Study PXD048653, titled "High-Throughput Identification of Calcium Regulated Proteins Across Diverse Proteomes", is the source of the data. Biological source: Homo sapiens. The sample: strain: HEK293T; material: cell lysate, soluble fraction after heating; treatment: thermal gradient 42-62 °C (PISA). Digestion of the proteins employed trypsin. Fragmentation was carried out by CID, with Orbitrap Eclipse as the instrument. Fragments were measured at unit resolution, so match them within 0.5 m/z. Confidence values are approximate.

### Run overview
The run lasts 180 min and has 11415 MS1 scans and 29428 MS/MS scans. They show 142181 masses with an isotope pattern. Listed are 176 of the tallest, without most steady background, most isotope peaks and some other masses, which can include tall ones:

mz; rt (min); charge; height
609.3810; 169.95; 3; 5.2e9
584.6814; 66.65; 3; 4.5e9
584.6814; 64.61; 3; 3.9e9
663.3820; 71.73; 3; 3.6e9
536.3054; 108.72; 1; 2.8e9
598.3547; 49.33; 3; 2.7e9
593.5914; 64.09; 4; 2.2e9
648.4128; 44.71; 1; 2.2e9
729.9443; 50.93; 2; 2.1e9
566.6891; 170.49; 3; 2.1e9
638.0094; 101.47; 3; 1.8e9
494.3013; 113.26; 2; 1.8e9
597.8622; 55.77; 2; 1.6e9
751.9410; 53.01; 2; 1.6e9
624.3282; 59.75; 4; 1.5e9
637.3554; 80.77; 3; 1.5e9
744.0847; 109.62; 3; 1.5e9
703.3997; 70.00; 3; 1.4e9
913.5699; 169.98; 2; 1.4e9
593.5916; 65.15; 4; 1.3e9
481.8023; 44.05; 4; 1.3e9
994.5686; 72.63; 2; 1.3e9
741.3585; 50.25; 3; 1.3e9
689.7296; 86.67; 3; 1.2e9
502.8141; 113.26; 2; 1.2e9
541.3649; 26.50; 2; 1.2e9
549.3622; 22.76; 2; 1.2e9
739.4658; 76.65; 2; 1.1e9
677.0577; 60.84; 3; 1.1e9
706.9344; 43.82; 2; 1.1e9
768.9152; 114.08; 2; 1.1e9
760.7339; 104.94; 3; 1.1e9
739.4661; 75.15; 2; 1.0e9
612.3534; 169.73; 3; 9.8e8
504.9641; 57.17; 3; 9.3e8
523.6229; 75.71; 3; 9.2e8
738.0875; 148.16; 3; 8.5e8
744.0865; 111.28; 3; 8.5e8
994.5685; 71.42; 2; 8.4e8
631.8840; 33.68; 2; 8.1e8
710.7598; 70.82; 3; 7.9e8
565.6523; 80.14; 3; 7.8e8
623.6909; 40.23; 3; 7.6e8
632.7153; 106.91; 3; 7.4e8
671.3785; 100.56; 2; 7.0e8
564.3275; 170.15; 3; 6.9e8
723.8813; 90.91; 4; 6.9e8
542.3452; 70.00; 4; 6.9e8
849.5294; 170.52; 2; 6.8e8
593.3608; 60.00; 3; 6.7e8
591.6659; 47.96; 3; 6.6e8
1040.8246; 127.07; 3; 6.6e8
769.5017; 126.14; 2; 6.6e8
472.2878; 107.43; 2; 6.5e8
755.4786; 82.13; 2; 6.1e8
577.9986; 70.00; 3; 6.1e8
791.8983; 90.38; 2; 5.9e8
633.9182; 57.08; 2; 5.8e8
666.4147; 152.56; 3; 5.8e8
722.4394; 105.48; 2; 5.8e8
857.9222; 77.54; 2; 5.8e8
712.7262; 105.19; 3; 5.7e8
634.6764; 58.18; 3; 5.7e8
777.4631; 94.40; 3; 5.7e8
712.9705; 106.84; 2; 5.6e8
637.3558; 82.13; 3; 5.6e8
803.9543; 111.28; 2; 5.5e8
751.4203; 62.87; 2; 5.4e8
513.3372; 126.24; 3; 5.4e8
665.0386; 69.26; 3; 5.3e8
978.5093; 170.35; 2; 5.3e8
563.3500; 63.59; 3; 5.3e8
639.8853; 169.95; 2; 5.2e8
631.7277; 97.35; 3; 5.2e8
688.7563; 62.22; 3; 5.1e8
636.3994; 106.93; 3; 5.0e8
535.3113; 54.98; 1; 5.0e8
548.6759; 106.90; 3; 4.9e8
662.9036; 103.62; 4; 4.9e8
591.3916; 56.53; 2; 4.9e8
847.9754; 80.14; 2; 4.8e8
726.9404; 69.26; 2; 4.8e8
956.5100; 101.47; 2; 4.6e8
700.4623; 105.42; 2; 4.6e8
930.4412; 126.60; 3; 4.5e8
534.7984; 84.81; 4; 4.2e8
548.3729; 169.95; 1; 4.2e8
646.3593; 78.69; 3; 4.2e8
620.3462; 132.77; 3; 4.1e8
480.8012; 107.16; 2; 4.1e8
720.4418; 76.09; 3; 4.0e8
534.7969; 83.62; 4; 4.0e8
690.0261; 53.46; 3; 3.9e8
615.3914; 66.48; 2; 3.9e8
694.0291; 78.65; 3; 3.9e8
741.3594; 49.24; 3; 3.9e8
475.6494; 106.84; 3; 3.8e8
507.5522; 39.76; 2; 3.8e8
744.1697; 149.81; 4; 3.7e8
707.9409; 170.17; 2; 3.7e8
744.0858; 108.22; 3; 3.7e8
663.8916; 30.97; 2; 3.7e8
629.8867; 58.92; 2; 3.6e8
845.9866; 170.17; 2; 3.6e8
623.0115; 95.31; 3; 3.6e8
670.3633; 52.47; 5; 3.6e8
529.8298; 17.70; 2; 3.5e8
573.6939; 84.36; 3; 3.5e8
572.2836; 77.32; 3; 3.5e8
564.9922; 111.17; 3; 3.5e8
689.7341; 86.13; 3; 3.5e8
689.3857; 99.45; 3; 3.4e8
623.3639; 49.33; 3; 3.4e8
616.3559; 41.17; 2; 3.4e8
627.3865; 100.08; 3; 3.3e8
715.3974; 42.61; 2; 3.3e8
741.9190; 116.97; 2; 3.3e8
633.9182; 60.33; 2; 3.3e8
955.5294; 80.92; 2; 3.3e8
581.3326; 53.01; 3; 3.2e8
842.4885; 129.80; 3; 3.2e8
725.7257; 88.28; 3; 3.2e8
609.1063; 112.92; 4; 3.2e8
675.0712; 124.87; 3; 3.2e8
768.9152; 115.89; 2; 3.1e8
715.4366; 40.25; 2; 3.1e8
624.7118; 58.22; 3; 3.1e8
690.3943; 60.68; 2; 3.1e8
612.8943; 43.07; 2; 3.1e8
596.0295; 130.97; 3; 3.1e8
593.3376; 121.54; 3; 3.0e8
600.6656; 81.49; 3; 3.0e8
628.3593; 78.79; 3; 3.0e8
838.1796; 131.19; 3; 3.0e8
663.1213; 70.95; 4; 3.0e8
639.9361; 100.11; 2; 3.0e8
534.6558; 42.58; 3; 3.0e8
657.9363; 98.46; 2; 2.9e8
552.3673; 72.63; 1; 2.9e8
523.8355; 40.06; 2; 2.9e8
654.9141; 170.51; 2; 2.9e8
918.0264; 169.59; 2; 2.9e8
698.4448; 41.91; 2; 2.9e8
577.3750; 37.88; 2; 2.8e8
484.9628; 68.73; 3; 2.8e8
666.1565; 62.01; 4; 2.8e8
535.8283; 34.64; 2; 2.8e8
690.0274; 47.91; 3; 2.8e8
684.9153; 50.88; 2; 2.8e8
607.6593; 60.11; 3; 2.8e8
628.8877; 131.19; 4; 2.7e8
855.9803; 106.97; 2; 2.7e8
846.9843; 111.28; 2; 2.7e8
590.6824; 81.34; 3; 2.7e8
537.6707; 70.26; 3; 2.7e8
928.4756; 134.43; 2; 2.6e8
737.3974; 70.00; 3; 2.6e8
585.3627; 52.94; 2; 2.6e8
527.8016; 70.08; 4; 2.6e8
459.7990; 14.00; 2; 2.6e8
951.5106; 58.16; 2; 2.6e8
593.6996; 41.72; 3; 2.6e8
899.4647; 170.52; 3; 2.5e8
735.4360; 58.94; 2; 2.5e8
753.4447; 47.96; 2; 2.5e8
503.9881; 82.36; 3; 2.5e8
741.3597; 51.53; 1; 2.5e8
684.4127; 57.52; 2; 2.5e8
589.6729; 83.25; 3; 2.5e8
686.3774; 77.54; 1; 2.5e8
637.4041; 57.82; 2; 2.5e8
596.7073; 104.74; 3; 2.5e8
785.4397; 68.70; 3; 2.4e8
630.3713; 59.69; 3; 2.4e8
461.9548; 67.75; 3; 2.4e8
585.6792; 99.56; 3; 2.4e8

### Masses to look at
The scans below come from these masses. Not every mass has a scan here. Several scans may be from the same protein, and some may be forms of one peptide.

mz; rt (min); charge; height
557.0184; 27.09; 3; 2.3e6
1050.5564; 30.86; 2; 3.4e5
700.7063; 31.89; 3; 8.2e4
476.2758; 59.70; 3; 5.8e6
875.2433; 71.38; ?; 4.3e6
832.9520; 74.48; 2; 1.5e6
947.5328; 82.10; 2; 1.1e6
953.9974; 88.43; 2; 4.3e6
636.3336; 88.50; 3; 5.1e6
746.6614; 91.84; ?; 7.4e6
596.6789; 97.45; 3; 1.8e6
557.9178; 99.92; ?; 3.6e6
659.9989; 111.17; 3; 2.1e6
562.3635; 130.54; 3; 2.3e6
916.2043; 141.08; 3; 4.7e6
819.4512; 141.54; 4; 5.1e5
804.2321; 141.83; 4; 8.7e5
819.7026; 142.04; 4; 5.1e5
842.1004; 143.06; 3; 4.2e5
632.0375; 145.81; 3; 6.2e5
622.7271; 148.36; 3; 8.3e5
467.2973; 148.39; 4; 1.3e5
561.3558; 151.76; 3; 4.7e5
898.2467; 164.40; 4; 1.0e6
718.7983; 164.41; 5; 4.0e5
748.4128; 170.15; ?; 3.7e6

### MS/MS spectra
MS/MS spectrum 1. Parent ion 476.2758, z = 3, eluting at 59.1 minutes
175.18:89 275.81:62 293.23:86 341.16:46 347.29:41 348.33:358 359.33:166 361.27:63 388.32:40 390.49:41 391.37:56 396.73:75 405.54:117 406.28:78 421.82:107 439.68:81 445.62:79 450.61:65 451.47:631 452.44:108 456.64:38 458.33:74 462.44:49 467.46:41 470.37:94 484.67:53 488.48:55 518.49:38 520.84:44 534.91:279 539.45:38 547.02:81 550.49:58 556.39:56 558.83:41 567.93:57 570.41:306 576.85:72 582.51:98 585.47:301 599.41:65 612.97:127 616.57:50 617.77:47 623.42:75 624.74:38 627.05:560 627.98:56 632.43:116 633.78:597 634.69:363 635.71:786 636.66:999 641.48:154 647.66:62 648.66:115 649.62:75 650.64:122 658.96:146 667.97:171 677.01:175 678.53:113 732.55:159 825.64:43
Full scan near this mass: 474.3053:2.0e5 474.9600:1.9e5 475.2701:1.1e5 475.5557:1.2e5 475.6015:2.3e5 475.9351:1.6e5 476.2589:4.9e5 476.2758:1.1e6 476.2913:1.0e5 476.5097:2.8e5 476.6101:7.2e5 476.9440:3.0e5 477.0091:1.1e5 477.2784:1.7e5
Leading candidate: (+304.21)-FSRFPEALR, probability 0.99
Peak identities: y1 at 175.18, y3 at 359.33, y5 at 585.47, y5^2 at 293.23, y6 at 732.55, b2 at 539.45, b3^2 at 348.33, b4^2 at 421.82, b6^2 at 534.91, b7^2 at 570.41, b8^2 at 627.05, b3-17 at 678.53

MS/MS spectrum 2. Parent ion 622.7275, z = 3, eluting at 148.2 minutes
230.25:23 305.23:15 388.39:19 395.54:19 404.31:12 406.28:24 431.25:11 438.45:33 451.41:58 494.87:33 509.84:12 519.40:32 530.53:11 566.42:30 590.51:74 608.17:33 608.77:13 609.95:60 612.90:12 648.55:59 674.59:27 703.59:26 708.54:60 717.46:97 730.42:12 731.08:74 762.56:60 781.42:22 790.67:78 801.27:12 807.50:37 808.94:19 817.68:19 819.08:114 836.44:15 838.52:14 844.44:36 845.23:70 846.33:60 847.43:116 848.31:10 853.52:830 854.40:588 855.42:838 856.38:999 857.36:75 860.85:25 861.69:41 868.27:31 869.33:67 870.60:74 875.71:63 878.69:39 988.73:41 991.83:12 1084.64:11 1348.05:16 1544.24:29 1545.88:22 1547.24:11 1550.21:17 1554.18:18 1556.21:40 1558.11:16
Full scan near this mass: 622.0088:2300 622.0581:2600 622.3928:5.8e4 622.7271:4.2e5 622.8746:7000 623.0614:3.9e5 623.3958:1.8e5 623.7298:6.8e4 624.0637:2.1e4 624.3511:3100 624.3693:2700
Leading candidate: (+304.21)-TLENLLASIRK(+304.21), probability 0.90
Peak identities: y1 at 451.41, y4 at 807.50, y5 at 878.69, y6 at 991.83, y8^2 at 609.95, y9^2 at 674.59, y10^2 at 731.08, b1 at 406.28, b2 at 519.40, b3 at 648.55, b4 at 762.56, b5 at 875.71, b5^2 at 438.45, b6 at 988.73, b6^2 at 494.87, b10^2 at 708.54, y2-17 at 590.51, y3-17 at 703.59, y4-17 at 790.67, y5-17 at 861.69

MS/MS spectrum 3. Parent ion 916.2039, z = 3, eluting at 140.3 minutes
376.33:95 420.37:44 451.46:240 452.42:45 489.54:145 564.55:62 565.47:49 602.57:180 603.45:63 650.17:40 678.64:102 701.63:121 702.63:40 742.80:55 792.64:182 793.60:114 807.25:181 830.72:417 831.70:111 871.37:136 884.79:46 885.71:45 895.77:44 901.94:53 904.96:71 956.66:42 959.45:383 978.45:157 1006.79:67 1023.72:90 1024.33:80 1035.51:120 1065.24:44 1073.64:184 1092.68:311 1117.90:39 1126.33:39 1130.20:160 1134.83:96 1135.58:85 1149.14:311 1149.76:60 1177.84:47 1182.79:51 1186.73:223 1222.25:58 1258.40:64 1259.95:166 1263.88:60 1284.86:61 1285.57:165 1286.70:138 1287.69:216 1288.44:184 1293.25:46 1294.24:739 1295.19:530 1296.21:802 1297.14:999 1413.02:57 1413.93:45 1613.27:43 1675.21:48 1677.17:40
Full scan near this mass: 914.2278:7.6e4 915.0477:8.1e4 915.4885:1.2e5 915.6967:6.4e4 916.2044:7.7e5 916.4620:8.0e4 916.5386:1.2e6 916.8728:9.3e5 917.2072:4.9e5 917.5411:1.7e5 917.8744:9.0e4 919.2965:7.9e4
Leading candidate: (+304.21)-ALIVEPSRELAEQTLNNIK(+304.21), probability 0.99
Peak identities: y1 at 451.46, y2 at 564.55, y3 at 678.64, y4 at 792.64, y6 at 1006.79, y7 at 1134.83, y8 at 1263.88, y14^2 at 959.45, y15^2 at 1023.72, b1 at 376.33, b2 at 489.54, b3 at 602.57, b4 at 701.63, b5 at 830.72, b10 at 1413.02, b11^2 at 742.80, b12^2 at 807.25, b13^2 at 871.37, b15^2 at 978.45, b16^2 at 1035.51, b18^2 at 1149.14, y1 iso1 at 452.42, b3 iso1 at 603.45, b4 iso1 at 702.63, y4 iso1 at 793.60, b5 iso1 at 831.70, b10 iso1 at 1413.93

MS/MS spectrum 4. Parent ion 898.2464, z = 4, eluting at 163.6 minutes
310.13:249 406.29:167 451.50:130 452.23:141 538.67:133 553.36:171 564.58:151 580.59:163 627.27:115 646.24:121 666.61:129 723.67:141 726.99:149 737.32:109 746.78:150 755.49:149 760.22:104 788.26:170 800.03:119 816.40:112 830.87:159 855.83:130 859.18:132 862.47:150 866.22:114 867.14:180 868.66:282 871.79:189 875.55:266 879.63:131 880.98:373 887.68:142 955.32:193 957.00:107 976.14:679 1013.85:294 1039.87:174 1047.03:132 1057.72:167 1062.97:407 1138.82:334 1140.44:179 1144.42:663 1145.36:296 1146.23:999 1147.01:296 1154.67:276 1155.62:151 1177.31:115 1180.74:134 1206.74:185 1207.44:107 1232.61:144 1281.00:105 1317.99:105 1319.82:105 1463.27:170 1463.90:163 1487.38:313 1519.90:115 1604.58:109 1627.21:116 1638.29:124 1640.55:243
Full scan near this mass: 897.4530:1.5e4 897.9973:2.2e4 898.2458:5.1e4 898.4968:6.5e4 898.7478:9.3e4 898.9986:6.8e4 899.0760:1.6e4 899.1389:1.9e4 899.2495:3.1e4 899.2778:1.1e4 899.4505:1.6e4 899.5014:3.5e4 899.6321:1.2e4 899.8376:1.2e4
Leading candidate: (+304.21)-TFIGPGGNMPGYLRPETAQGIFLNFK(+304.21)R, probability 0.90
Peak identities: y4 at 868.66, y11^2 at 800.03, y24^2 at 1463.27, b1 at 406.29, b2 at 553.36, b3 at 666.61, b17^2 at 1047.03, b19^2 at 1146.23

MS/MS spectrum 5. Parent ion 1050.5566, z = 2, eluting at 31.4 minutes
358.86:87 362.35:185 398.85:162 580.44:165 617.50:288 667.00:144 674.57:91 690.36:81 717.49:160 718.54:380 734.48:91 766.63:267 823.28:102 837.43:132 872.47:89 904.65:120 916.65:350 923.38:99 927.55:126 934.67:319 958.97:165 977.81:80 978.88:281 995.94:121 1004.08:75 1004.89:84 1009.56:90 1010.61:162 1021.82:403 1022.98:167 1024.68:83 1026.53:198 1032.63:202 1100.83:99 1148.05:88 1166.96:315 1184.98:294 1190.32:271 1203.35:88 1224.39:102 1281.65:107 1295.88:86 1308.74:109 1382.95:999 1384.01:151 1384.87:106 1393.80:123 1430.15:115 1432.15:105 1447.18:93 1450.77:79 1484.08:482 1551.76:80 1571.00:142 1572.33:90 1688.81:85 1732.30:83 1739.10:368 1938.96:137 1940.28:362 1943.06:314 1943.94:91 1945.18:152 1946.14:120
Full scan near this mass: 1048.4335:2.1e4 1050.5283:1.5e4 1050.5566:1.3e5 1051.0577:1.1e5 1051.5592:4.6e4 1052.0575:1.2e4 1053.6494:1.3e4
Leading candidate: (+304.21)-GPASTPTYSPAPTQPAPR, probability 0.99
Peak identities: y7 at 766.63, y8 at 837.43, y9 at 934.67, y10 at 1021.82, y11 at 1184.98, y13 at 1382.95, y14 at 1484.08, y15 at 1571.00, y17 at 1739.10, b1 at 362.35, b4 at 617.50, b5 at 718.54, b7 at 916.65, b9 at 1166.96, b12 at 1432.15, y10 iso1 at 1022.98, y13 iso1 at 1384.01

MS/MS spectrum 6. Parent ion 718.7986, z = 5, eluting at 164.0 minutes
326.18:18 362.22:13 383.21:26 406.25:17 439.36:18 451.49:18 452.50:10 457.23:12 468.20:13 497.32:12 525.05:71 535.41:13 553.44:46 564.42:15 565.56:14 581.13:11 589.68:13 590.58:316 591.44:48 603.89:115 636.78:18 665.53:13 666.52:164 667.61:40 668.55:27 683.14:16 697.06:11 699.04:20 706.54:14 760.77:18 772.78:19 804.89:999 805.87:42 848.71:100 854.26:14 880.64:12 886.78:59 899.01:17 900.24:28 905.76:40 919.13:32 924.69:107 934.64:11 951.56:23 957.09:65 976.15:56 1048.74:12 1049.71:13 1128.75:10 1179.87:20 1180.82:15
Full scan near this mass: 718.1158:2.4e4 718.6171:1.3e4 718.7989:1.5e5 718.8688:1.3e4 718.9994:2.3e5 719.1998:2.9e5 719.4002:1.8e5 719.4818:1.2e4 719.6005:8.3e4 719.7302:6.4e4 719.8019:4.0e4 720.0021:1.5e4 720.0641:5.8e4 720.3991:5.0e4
Leading candidate: (+304.21)-TFIGPGGNMPGYLRPETAQGIFLNFK(+304.21)R, probability 0.90
Peak identities: y18^3 at 804.89, b2 at 553.44, b3 at 666.52, b8^2 at 525.05, b9 at 1179.87, b9^2 or y2-17 at 590.58, b3 iso1 at 667.61, b9 iso1 at 1180.82

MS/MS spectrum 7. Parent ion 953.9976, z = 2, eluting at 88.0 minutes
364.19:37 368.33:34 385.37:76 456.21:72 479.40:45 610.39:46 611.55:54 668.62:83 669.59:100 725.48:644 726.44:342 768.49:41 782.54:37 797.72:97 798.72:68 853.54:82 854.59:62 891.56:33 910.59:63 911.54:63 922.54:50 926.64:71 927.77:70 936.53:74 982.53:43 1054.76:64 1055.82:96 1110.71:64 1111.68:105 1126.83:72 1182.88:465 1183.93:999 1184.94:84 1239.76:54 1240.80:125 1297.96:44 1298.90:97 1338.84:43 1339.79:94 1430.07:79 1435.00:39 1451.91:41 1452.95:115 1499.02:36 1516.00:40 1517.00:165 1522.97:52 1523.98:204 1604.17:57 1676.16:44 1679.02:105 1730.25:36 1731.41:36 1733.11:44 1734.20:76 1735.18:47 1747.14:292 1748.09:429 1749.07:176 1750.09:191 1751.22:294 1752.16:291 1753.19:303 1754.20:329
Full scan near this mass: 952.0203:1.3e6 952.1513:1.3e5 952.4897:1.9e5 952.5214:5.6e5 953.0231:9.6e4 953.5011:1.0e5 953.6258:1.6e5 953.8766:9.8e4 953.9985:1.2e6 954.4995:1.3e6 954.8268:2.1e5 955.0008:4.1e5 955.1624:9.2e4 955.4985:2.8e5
Leading candidate: (+304.21)-SSMDGAGAEEVLAPLR, probability 0.99
Peak identities: y3 at 385.37, y6 at 668.62, y7 at 797.72, y8 at 926.64, y10 at 1054.76, y12 at 1182.88, y13 at 1297.96, y15 at 1516.00, b2 at 479.40, b3 at 610.39, b4 at 725.48, b5 at 782.54, b6 at 853.54, b7 at 910.59, b9 at 1110.71, b10 at 1239.76, b11 at 1338.84, b12 at 1451.91, b13 at 1522.97, b15 at 1733.11, y3-17 at 368.33, y15-17 at 1499.02, b4 iso1 at 726.44

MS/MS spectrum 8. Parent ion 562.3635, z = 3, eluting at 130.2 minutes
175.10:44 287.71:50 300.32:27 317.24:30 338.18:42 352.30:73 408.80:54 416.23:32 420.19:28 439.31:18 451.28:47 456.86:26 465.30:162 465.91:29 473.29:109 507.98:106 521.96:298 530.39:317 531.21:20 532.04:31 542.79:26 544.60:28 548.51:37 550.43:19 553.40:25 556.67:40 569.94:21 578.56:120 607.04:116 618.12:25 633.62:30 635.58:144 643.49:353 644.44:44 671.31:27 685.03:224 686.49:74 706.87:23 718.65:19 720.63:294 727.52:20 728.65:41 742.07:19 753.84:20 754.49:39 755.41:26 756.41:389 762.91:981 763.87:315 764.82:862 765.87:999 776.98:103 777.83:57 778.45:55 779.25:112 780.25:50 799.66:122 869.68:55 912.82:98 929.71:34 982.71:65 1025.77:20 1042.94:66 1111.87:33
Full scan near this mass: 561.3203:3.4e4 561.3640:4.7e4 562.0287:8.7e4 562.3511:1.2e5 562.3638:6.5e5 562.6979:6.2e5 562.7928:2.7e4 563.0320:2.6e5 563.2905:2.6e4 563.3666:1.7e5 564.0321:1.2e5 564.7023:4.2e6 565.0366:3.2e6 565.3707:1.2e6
Leading candidate: (+304.21)-LRELLIIGGVAAR, probability 0.99
Peak identities: y1 at 175.10, y3 at 317.24, y4 at 416.23, y5 at 473.29, y6 at 530.39, y7 at 643.49, y9 at 869.68, y10 at 982.71, y11 at 1111.87, b3^2 at 352.30, b4^2 at 408.80, b5 at 929.71, b5^2 at 465.30, b6^2 at 521.96, b7^2 at 578.56, b8^2 at 607.04, b9^2 at 635.58, b10^2 at 685.03, b11^2 at 720.63, y3-17 at 300.32, b3-17 at 686.49, b4-17 at 799.66, y8 or b12^2 at 756.41, y6 iso1 at 531.21, y7 iso1 at 644.44

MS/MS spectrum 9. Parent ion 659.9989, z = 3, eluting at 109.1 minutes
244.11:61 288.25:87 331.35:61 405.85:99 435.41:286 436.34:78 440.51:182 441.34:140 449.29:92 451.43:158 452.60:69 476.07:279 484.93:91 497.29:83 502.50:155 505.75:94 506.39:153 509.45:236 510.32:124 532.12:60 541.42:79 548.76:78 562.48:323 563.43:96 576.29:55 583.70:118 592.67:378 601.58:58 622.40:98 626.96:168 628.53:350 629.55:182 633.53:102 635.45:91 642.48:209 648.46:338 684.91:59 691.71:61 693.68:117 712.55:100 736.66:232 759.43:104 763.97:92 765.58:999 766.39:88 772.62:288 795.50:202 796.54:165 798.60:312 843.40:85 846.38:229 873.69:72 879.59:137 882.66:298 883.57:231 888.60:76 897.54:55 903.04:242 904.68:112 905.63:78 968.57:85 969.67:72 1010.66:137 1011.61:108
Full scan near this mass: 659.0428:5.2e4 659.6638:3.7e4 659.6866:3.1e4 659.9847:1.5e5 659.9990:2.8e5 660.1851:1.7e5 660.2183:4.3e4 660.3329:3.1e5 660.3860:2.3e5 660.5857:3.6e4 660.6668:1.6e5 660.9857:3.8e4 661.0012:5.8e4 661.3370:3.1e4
Leading candidate: (+304.21)-GFFPGSAQSC(+57.02)EAFLR, probability 0.99
Peak identities: y2 at 288.25, y3 at 435.41, y4 at 506.39, y5 at 635.45, y6 at 795.50, y7 at 882.66, y8 at 1010.66, y9^2 at 541.42, b2 at 509.45, b6 at 897.54, b7 at 968.57, b7^2 at 484.93, b8^2 at 548.76, b9^2 at 592.67, b12^2 at 772.62, b6-18 at 879.59, b7-18^2 at 476.07, a3 at 628.53, y3 iso1 at 436.34, y8 iso1 at 1011.61

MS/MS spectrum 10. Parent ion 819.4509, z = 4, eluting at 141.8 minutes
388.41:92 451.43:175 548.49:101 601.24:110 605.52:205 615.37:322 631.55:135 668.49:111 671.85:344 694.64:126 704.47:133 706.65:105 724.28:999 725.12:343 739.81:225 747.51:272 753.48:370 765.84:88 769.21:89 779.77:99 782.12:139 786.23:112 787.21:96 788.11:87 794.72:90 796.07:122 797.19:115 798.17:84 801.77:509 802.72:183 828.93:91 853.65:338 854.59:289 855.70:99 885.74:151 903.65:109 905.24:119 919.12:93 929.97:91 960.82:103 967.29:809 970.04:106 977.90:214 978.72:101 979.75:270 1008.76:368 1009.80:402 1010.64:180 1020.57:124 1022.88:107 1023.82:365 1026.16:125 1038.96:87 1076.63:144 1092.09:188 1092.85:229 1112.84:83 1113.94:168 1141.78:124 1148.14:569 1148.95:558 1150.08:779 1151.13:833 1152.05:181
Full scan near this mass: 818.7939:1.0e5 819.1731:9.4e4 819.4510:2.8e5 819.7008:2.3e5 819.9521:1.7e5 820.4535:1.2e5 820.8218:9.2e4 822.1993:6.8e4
Leading candidate: (+304.21)-FQNVADLHLYLYSAK(+304.21)AQVSGQSAR, probability 0.99
Peak identities: y6 at 605.52, y7 at 704.47, y9 at 903.65, y12^2 at 747.51, y15^2 at 967.29, y16^2 at 1023.82, b3 at 694.64, b6 at 979.75, b7 at 1092.85, b8^2 at 615.37, b10^2 at 753.48

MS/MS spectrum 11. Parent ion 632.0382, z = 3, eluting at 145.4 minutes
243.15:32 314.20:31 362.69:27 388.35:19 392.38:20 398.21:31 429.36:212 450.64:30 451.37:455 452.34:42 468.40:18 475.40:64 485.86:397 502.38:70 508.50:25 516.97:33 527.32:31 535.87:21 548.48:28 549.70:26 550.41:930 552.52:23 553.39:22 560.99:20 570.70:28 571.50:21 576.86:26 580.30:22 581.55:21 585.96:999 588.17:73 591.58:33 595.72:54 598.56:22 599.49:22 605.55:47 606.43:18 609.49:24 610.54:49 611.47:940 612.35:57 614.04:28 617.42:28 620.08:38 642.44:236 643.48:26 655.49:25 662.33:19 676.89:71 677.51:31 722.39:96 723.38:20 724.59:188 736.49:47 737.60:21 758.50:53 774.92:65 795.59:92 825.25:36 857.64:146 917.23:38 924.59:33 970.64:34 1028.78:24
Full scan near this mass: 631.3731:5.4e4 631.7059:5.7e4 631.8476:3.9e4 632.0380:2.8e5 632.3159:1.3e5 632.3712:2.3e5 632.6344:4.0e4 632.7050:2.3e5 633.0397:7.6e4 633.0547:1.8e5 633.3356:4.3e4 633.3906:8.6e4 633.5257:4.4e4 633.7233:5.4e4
Leading candidate: (+304.21)-AVPADVLEALC(+57.02)K(+304.21), probability 0.99
Peak identities: y1 at 451.37, y2 at 611.47, y3 at 724.59, y4 at 795.59, y5 at 924.59, b2 at 475.40, b5 at 758.50, b6 at 857.64, b6^2 at 429.36, b7 at 970.64, b7^2 at 485.86, b8^2 at 550.41, b9^2 at 585.96, b10^2 at 642.44, b11^2 at 722.39, y1 iso1 at 452.34, y2 iso1 at 612.35

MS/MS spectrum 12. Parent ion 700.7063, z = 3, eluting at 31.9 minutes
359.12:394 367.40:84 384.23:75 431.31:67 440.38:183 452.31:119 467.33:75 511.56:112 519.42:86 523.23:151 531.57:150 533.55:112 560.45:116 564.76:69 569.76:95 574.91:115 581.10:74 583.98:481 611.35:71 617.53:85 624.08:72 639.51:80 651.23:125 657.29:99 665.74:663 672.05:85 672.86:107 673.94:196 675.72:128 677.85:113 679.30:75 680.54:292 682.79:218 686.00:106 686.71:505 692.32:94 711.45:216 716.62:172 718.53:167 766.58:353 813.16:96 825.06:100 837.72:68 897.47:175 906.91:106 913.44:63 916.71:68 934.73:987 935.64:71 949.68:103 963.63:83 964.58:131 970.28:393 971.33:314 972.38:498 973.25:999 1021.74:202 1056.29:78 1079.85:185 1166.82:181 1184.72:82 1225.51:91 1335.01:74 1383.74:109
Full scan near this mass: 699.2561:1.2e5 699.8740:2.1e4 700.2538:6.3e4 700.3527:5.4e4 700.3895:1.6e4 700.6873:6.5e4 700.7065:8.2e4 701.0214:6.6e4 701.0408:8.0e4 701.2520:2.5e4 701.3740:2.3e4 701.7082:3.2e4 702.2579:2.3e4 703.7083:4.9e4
Same neutral mass as scan 5, at another charge. The peaks in common include that scan's b5, b7, b9, y7, y8, y9, y10 and y11.
Leading candidate: (+304.21)-GPASTPTYSPAPTQPAPR, probability 0.90
Peak identities: y4 at 440.38, y7 at 766.58, y8 at 837.72, y9 at 934.73, y10 at 1021.74, y10^2 at 511.56, y11 at 1184.72, y13^2 at 692.32, b4 at 617.53, b5 at 718.53, b7 at 916.71, b8 at 1079.85, b9 at 1166.82, b9^2 at 583.98, b11 at 1335.01, b12^2 at 716.62, b17^2 at 963.63, y9 iso1 at 935.64

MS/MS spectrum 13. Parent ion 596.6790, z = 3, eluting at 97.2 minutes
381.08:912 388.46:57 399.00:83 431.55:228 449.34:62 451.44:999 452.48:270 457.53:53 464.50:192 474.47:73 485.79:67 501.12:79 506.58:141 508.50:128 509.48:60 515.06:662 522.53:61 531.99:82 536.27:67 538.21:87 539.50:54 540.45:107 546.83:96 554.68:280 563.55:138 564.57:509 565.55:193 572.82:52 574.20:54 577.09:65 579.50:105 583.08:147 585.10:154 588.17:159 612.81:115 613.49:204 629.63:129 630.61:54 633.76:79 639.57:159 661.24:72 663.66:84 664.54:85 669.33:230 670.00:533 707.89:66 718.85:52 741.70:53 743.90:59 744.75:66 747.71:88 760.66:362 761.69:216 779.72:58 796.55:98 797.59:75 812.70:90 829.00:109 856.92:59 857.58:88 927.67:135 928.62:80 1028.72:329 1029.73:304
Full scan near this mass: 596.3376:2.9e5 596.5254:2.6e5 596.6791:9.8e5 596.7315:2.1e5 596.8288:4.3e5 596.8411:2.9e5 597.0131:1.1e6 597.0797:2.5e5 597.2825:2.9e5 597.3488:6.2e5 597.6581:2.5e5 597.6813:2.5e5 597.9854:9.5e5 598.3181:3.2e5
Leading candidate: (+304.21)-TNEFMTPVLK(+304.21), probability 0.99
Peak identities: y1 at 451.44, y2 at 564.57, y3 at 663.66, y4 at 760.66, y4^2 at 381.08, y5^2 at 431.55, b4 at 796.55, b5 at 927.67, b5^2 at 464.50, b6 at 1028.72, b6^2 at 515.06, b7^2 at 563.55, y1 iso1 at 452.48, y2 iso1 at 565.55, y4 iso1 at 761.69, b5 iso1 at 928.62

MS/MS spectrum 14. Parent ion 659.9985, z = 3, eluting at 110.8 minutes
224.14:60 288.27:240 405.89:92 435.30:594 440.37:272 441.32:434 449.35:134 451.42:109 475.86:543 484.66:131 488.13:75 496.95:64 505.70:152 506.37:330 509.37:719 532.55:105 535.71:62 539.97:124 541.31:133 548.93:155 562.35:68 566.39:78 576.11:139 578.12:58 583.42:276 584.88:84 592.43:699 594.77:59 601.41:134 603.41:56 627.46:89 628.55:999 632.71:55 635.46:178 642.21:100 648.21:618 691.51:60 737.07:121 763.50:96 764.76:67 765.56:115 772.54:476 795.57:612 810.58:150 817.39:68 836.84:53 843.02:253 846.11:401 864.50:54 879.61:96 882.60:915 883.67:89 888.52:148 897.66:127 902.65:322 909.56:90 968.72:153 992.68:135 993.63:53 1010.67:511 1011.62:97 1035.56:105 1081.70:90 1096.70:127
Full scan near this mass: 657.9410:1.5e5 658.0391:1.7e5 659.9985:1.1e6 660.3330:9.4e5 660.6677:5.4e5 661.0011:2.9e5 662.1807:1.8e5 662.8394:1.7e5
The same precursor as scan 9, but 2 min later. Recurring here: scan 9's y2, y3, y4, y5, y6, y7, y8 and y9^2.
Leading candidate: (+304.21)-GFFPGSAQSC(+57.02)EAFLR, probability 0.99
Peak identities: y2 at 288.27, y3 at 435.30, y4 at 506.37, y5 at 635.46, y6 at 795.57, y7 at 882.60, y8 at 1010.67, y8^2 at 505.70, y9 at 1081.70, y9^2 at 541.31, y10^2 at 584.88, b2 at 509.37, b5 at 810.58, b6 at 897.66, b7 at 968.72, b8 at 1096.70, b8^2 at 548.93, b9^2 at 592.43, b11^2 at 737.07, b12^2 at 772.54, b13^2 at 846.11, b14^2 at 902.65, y7-18 at 864.50, y8-18^2 at 496.95, y9-18^2 at 532.55, y10-18^2 at 576.11, b6-18 at 879.61, b7-18^2 at 475.86, b8-18^2 at 539.97, b9-18^2 at 583.42, b12-18^2 at 763.50, a3 at 628.55, y7 iso1 at 883.67, y8 iso1 at 1011.62

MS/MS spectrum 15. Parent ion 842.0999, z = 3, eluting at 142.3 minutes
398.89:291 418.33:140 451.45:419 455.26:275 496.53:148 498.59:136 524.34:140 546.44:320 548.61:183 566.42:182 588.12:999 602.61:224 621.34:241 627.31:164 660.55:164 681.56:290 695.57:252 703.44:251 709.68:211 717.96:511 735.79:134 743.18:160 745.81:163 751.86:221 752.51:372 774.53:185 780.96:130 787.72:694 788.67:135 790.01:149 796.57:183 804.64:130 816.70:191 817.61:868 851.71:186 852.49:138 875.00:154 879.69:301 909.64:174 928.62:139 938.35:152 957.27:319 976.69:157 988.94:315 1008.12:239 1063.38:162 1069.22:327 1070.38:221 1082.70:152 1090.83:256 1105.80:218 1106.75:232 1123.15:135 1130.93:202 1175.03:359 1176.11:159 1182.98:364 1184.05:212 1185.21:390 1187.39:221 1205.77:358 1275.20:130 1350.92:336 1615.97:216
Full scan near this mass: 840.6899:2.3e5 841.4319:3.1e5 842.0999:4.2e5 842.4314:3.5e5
Leading candidate: (+304.21)-LQHLLSC(+57.02)YDSGEPVFLGER, probability 0.99
Peak identities: y5 at 621.34, y7 at 817.61, y10 at 1090.83, y11 at 1205.77, y14 at 1615.97, b1 at 418.33, b2 at 546.44, b4 at 796.57, b4^2 at 398.89, b5 at 909.64, b9^2 at 717.96, b11^2 at 790.01, b16^2 at 1082.70, y8-18 at 928.62, b10-18^2 at 752.51, b8^2 or y17^3 at 660.55, y18^3 or y6-17 at 703.44

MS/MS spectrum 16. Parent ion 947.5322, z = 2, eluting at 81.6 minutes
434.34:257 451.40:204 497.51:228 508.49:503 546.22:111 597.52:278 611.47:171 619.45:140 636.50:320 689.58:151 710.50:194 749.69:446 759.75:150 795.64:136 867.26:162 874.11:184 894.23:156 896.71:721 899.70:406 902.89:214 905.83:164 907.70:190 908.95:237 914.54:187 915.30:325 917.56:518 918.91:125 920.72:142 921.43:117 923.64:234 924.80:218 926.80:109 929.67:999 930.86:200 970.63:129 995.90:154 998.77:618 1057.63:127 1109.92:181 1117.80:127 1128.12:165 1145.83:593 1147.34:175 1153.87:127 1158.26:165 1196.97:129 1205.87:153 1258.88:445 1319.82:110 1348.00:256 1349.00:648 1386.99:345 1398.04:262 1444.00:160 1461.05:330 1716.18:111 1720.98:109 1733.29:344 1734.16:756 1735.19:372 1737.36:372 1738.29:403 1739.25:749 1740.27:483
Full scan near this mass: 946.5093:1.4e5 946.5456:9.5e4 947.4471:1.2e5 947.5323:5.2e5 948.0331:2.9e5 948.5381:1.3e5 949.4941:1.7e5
Leading candidate: (+304.21)-EYTSNVFLQGK(+304.21), probability 0.99
Peak identities: y1 at 451.40, y2 at 508.49, y3 at 636.50, y4 at 749.69, y5 at 896.71, y6 at 995.90, y7 at 1109.92, y8 at 1196.97, y10 at 1461.05, b1 at 434.34, b2 at 597.52, b5 at 899.70, b6 at 998.77, b7 at 1145.83, b8 at 1258.88, b9 at 1386.99, a7 at 1117.80, b10 or y10-17 at 1444.00

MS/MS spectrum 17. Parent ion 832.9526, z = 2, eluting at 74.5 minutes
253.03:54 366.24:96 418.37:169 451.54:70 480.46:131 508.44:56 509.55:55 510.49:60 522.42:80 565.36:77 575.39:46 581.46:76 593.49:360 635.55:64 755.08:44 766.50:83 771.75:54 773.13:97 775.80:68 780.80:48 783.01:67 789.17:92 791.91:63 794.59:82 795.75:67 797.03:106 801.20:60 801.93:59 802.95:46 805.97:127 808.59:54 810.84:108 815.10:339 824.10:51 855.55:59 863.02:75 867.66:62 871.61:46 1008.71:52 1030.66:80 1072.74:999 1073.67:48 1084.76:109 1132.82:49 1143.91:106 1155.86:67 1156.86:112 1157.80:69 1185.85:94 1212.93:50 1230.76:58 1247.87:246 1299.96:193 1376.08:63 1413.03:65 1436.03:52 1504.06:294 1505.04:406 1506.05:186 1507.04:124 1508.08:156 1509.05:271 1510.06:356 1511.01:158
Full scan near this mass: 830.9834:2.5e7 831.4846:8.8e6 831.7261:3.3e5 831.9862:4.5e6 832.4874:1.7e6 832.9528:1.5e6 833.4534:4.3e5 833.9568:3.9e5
Leading candidate: (+304.21)-LYTQGYISYPR, probability 0.90
Peak identities: y4 at 522.42, y5 at 635.55, y7 at 855.55, y9 at 1084.76, y10 at 1247.87, b2 at 581.46, b4 at 810.84, b5 at 867.66, b6 at 1030.66, b7 at 1143.91, b8-18 at 1212.93, b9-18 at 1376.08, y3-17 or b1 at 418.37, prec-18^2 at 824.10

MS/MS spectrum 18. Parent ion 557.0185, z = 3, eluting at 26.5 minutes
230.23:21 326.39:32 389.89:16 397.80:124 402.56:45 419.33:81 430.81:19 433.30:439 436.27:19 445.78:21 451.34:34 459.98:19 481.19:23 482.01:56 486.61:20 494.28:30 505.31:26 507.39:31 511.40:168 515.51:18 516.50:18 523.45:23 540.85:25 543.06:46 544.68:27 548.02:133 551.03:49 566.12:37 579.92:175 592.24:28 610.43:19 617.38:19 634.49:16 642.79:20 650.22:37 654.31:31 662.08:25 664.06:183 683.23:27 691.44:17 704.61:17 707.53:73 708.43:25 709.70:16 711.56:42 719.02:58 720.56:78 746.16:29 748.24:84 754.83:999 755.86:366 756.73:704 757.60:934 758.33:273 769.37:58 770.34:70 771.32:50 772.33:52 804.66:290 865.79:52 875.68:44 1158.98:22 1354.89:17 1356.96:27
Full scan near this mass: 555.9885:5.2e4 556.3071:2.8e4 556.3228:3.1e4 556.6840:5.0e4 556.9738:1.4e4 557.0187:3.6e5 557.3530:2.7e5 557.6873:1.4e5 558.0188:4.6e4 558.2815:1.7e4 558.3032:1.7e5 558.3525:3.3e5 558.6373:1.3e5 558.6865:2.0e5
Leading candidate: (+304.21)-GK(+304.21)APPVPAPAR, probability 0.99
Peak identities: y5 at 511.40, y6 at 610.43, y7 at 707.53, y8 at 804.66, y9 at 875.68, b2^2 at 397.80, b3 at 865.79, b3^2 at 433.30, b4^2 at 482.01, b6 at 1158.98, b6^2 at 579.92, b8^2 at 664.06, b10^2 at 748.24, y3-17 at 326.39, y7 iso1 at 708.43

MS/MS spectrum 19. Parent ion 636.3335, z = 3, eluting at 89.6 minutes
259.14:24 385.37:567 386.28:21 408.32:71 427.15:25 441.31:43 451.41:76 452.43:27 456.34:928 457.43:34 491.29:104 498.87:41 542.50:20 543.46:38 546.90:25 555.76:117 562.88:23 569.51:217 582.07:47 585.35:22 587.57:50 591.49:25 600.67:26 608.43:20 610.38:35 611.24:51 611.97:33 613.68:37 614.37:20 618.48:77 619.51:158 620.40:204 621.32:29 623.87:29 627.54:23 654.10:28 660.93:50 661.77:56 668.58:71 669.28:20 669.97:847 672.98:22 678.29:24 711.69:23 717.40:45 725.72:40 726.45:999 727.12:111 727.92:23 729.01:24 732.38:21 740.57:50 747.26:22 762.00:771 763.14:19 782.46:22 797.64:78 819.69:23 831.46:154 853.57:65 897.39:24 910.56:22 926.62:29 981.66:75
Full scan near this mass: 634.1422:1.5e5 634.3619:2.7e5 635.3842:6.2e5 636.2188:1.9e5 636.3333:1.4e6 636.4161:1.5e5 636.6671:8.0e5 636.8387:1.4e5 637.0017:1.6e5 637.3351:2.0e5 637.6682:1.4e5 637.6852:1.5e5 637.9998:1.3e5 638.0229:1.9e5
Same neutral mass as scan 7, in a different charge state, but 2 min later. The peaks in common include that scan's b3, b5, b6, b7, y3, y6, y7 and y8.
Leading candidate: (+304.21)-SSMDGAGAEEVLAPLR, probability 0.99
Peak identities: y3 at 385.37, y4 at 456.34, y5 at 569.51, y6 at 668.58, y7 at 797.64, y8 at 926.62, b3 at 610.38, b5 at 782.46, b6 at 853.57, b7 at 910.56, b8 at 981.66, b8^2 at 491.29, b9^2 at 555.76, b10^2 at 620.40, b11^2 at 669.97, b12^2 at 726.45, b13^2 at 762.00, a2 at 451.41, y3 iso1 at 386.28, y4 iso1 at 457.43

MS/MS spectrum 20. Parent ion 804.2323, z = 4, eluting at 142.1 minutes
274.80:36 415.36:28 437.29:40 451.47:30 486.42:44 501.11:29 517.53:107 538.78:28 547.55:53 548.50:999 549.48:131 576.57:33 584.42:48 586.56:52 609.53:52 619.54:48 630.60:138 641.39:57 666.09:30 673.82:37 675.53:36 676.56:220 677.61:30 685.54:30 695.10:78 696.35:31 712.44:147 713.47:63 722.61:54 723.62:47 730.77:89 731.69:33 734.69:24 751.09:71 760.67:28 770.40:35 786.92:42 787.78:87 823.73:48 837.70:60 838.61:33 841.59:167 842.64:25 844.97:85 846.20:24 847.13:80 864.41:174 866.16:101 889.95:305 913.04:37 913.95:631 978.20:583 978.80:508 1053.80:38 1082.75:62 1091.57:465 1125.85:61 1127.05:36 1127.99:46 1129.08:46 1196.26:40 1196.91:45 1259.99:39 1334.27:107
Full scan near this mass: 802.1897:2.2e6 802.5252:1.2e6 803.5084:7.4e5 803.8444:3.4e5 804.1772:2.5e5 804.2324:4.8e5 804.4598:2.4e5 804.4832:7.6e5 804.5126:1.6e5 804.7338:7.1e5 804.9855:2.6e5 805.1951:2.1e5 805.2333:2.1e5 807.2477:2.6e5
Leading candidate: (+304.21)-APIPQK(+304.21)QEILVEPEPLFGAPK(+304.21), probability 0.99
Peak identities: y1 at 451.47, y2 at 548.50, y2^2 at 274.80, y3 at 619.54, y4 at 676.56, y7^2 at 517.53, y9^2 at 630.60, y10^2 at 695.10, y17^3 at 844.97, b3 at 586.56, b8^2 at 751.09, b10^2 at 864.41, b11^2 at 913.95, b12^2 at 978.20, b14^2 at 1091.57, b16^2 at 1196.26, b19^2 at 1334.27, y2 iso1 at 549.48, y4 iso1 at 677.61

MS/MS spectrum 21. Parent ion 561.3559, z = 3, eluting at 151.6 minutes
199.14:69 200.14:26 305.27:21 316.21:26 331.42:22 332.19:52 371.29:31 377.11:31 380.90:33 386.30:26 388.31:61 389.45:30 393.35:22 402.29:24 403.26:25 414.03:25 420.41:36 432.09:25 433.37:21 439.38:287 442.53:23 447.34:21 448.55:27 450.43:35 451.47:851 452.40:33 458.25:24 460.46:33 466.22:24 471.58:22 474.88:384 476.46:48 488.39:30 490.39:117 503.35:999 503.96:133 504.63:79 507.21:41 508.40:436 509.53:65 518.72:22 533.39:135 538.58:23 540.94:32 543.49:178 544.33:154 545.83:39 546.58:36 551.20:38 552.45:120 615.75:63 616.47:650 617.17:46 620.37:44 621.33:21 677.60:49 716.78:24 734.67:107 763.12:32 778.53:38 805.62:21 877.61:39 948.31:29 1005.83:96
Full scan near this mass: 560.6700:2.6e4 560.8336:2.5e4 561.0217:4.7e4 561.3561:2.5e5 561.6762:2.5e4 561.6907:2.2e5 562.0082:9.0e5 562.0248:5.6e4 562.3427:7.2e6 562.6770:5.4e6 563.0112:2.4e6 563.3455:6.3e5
Leading candidate: (+304.21)-MAISAVAGILK(+304.21), probability 0.99
Peak identities: y1 at 451.47, y3 at 677.60, y4 at 734.67, y5 at 805.62, y7^2 at 488.39, b3 at 620.37, b5 at 778.53, b6 at 877.61, b6^2 at 439.38, b7^2 at 474.88, b8 at 1005.83, b8^2 at 503.35, b10^2 at 616.47, b2-17 at 490.39, y1 iso1 at 452.40, b3 iso1 at 621.33

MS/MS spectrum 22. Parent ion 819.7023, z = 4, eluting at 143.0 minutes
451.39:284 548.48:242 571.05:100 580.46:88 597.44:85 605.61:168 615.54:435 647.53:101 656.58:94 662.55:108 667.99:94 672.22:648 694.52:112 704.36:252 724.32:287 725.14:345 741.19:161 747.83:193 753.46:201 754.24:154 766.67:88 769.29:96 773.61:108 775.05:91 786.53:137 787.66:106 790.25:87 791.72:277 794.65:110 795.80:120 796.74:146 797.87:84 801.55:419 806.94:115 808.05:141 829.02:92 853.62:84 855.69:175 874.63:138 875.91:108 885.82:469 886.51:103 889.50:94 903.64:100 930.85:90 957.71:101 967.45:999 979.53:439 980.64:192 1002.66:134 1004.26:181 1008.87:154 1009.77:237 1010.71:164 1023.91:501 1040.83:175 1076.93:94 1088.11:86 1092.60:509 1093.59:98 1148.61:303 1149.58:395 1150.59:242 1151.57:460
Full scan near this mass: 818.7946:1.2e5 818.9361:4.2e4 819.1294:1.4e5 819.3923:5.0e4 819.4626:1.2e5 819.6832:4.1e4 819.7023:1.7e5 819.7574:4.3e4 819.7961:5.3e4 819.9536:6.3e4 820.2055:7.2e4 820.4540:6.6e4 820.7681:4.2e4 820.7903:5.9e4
Leading candidate: (+304.21)-FQNVADLHLYLYSAK(+304.21)AQVSGQSAR selected as M+1, probability 0.99
Peak identities: y7 at 704.36, y9 at 903.64, y13^2 at 829.02, y14^2 at 885.82, y15^2 at 967.45, y16^2 at 1023.91, y18^2 at 1148.61, b2 at 580.46, b3 at 694.52, b6 at 979.53, b8^2 at 615.54, b9^2 at 672.22, b10^2 at 753.46, b6 iso1 at 980.64

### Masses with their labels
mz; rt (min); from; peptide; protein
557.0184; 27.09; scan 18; (+304.21)-GK(+304.21)APPVPAPAR; CC2D1A
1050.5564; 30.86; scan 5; (+304.21)-GPASTPTYSPAPTQPAPR; CC2D1A
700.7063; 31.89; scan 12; (+304.21)-GPASTPTYSPAPTQPAPR; CC2D1A
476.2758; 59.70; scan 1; (+304.21)-FSRFPEALR; PSMD2
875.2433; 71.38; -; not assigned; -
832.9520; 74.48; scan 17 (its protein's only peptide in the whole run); (+304.21)-LYTQGYISYPR; TOP3A (or a close relative) (rests on one peptide)
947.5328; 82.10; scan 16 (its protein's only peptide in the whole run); (+304.21)-EYTSNVFLQGK(+304.21); MGME1 (rests on one peptide)
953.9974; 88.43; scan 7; (+304.21)-SSMDGAGAEEVLAPLR; GARS1
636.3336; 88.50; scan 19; (+304.21)-SSMDGAGAEEVLAPLR; GARS1
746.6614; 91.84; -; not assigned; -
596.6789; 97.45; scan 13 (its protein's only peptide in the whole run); (+304.21)-TNEFMTPVLK(+304.21); ATG10 (rests on one peptide)
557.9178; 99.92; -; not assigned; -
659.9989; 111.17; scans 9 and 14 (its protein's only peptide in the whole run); (+304.21)-GFFPGSAQSC(+57.02)EAFLR; KDM4A (rests on one peptide)
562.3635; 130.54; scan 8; (+304.21)-LRELLIIGGVAAR; DDX1
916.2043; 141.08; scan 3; (+304.21)-ALIVEPSRELAEQTLNNIK(+304.21); DDX1
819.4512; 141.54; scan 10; (+304.21)-FQNVADLHLYLYSAK(+304.21)AQVSGQSAR; GARS1
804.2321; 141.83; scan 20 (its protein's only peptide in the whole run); (+304.21)-APIPQK(+304.21)QEILVEPEPLFGAPK(+304.21); UBXN7 (rests on one peptide)
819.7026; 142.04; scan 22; (+304.21)-FQNVADLHLYLYSAK(+304.21)AQVSGQSAR selected as M+1; GARS1
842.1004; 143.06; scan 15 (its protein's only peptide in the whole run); (+304.21)-LQHLLSC(+57.02)YDSGEPVFLGER; B3GLCT (rests on one peptide)
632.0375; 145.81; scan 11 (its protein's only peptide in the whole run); (+304.21)-AVPADVLEALC(+57.02)K(+304.21); HAGHL (rests on one peptide)
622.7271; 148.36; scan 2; (+304.21)-TLENLLASIRK(+304.21); CC2D1A
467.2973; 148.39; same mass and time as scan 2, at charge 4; (+304.21)-TLENLLASIRK(+304.21); CC2D1A
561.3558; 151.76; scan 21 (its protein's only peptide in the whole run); (+304.21)-MAISAVAGILK(+304.21); PSME4 (rests on one peptide)
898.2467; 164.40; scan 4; (+304.21)-TFIGPGGNMPGYLRPETAQGIFLNFK(+304.21)R; GARS1
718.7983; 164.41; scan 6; (+304.21)-TFIGPGGNMPGYLRPETAQGIFLNFK(+304.21)R; GARS1
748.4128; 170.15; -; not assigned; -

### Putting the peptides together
- Scans 2, 5, 12 and 18: 3 peptides of Coiled-coil and C2 domain-containing protein 1A (CC2D1A, Q6P1N0). These scans cover residues 172-182, 200-217 and 825-835 of its 951 residues.
- Scans 3 and 8: 2 peptides of ATP-dependent RNA helicase DDX1 (DDX1, Q92499). These scans cover residues 289-307 and 318-330 of its 740 residues.
- Scans 4, 6, 7, 10, 19 and 22: 3 peptides of Glycine--tRNA ligase (GARS1, P41250). These scans cover residues 53-68, 284-310 and 365-388 of its 739 residues.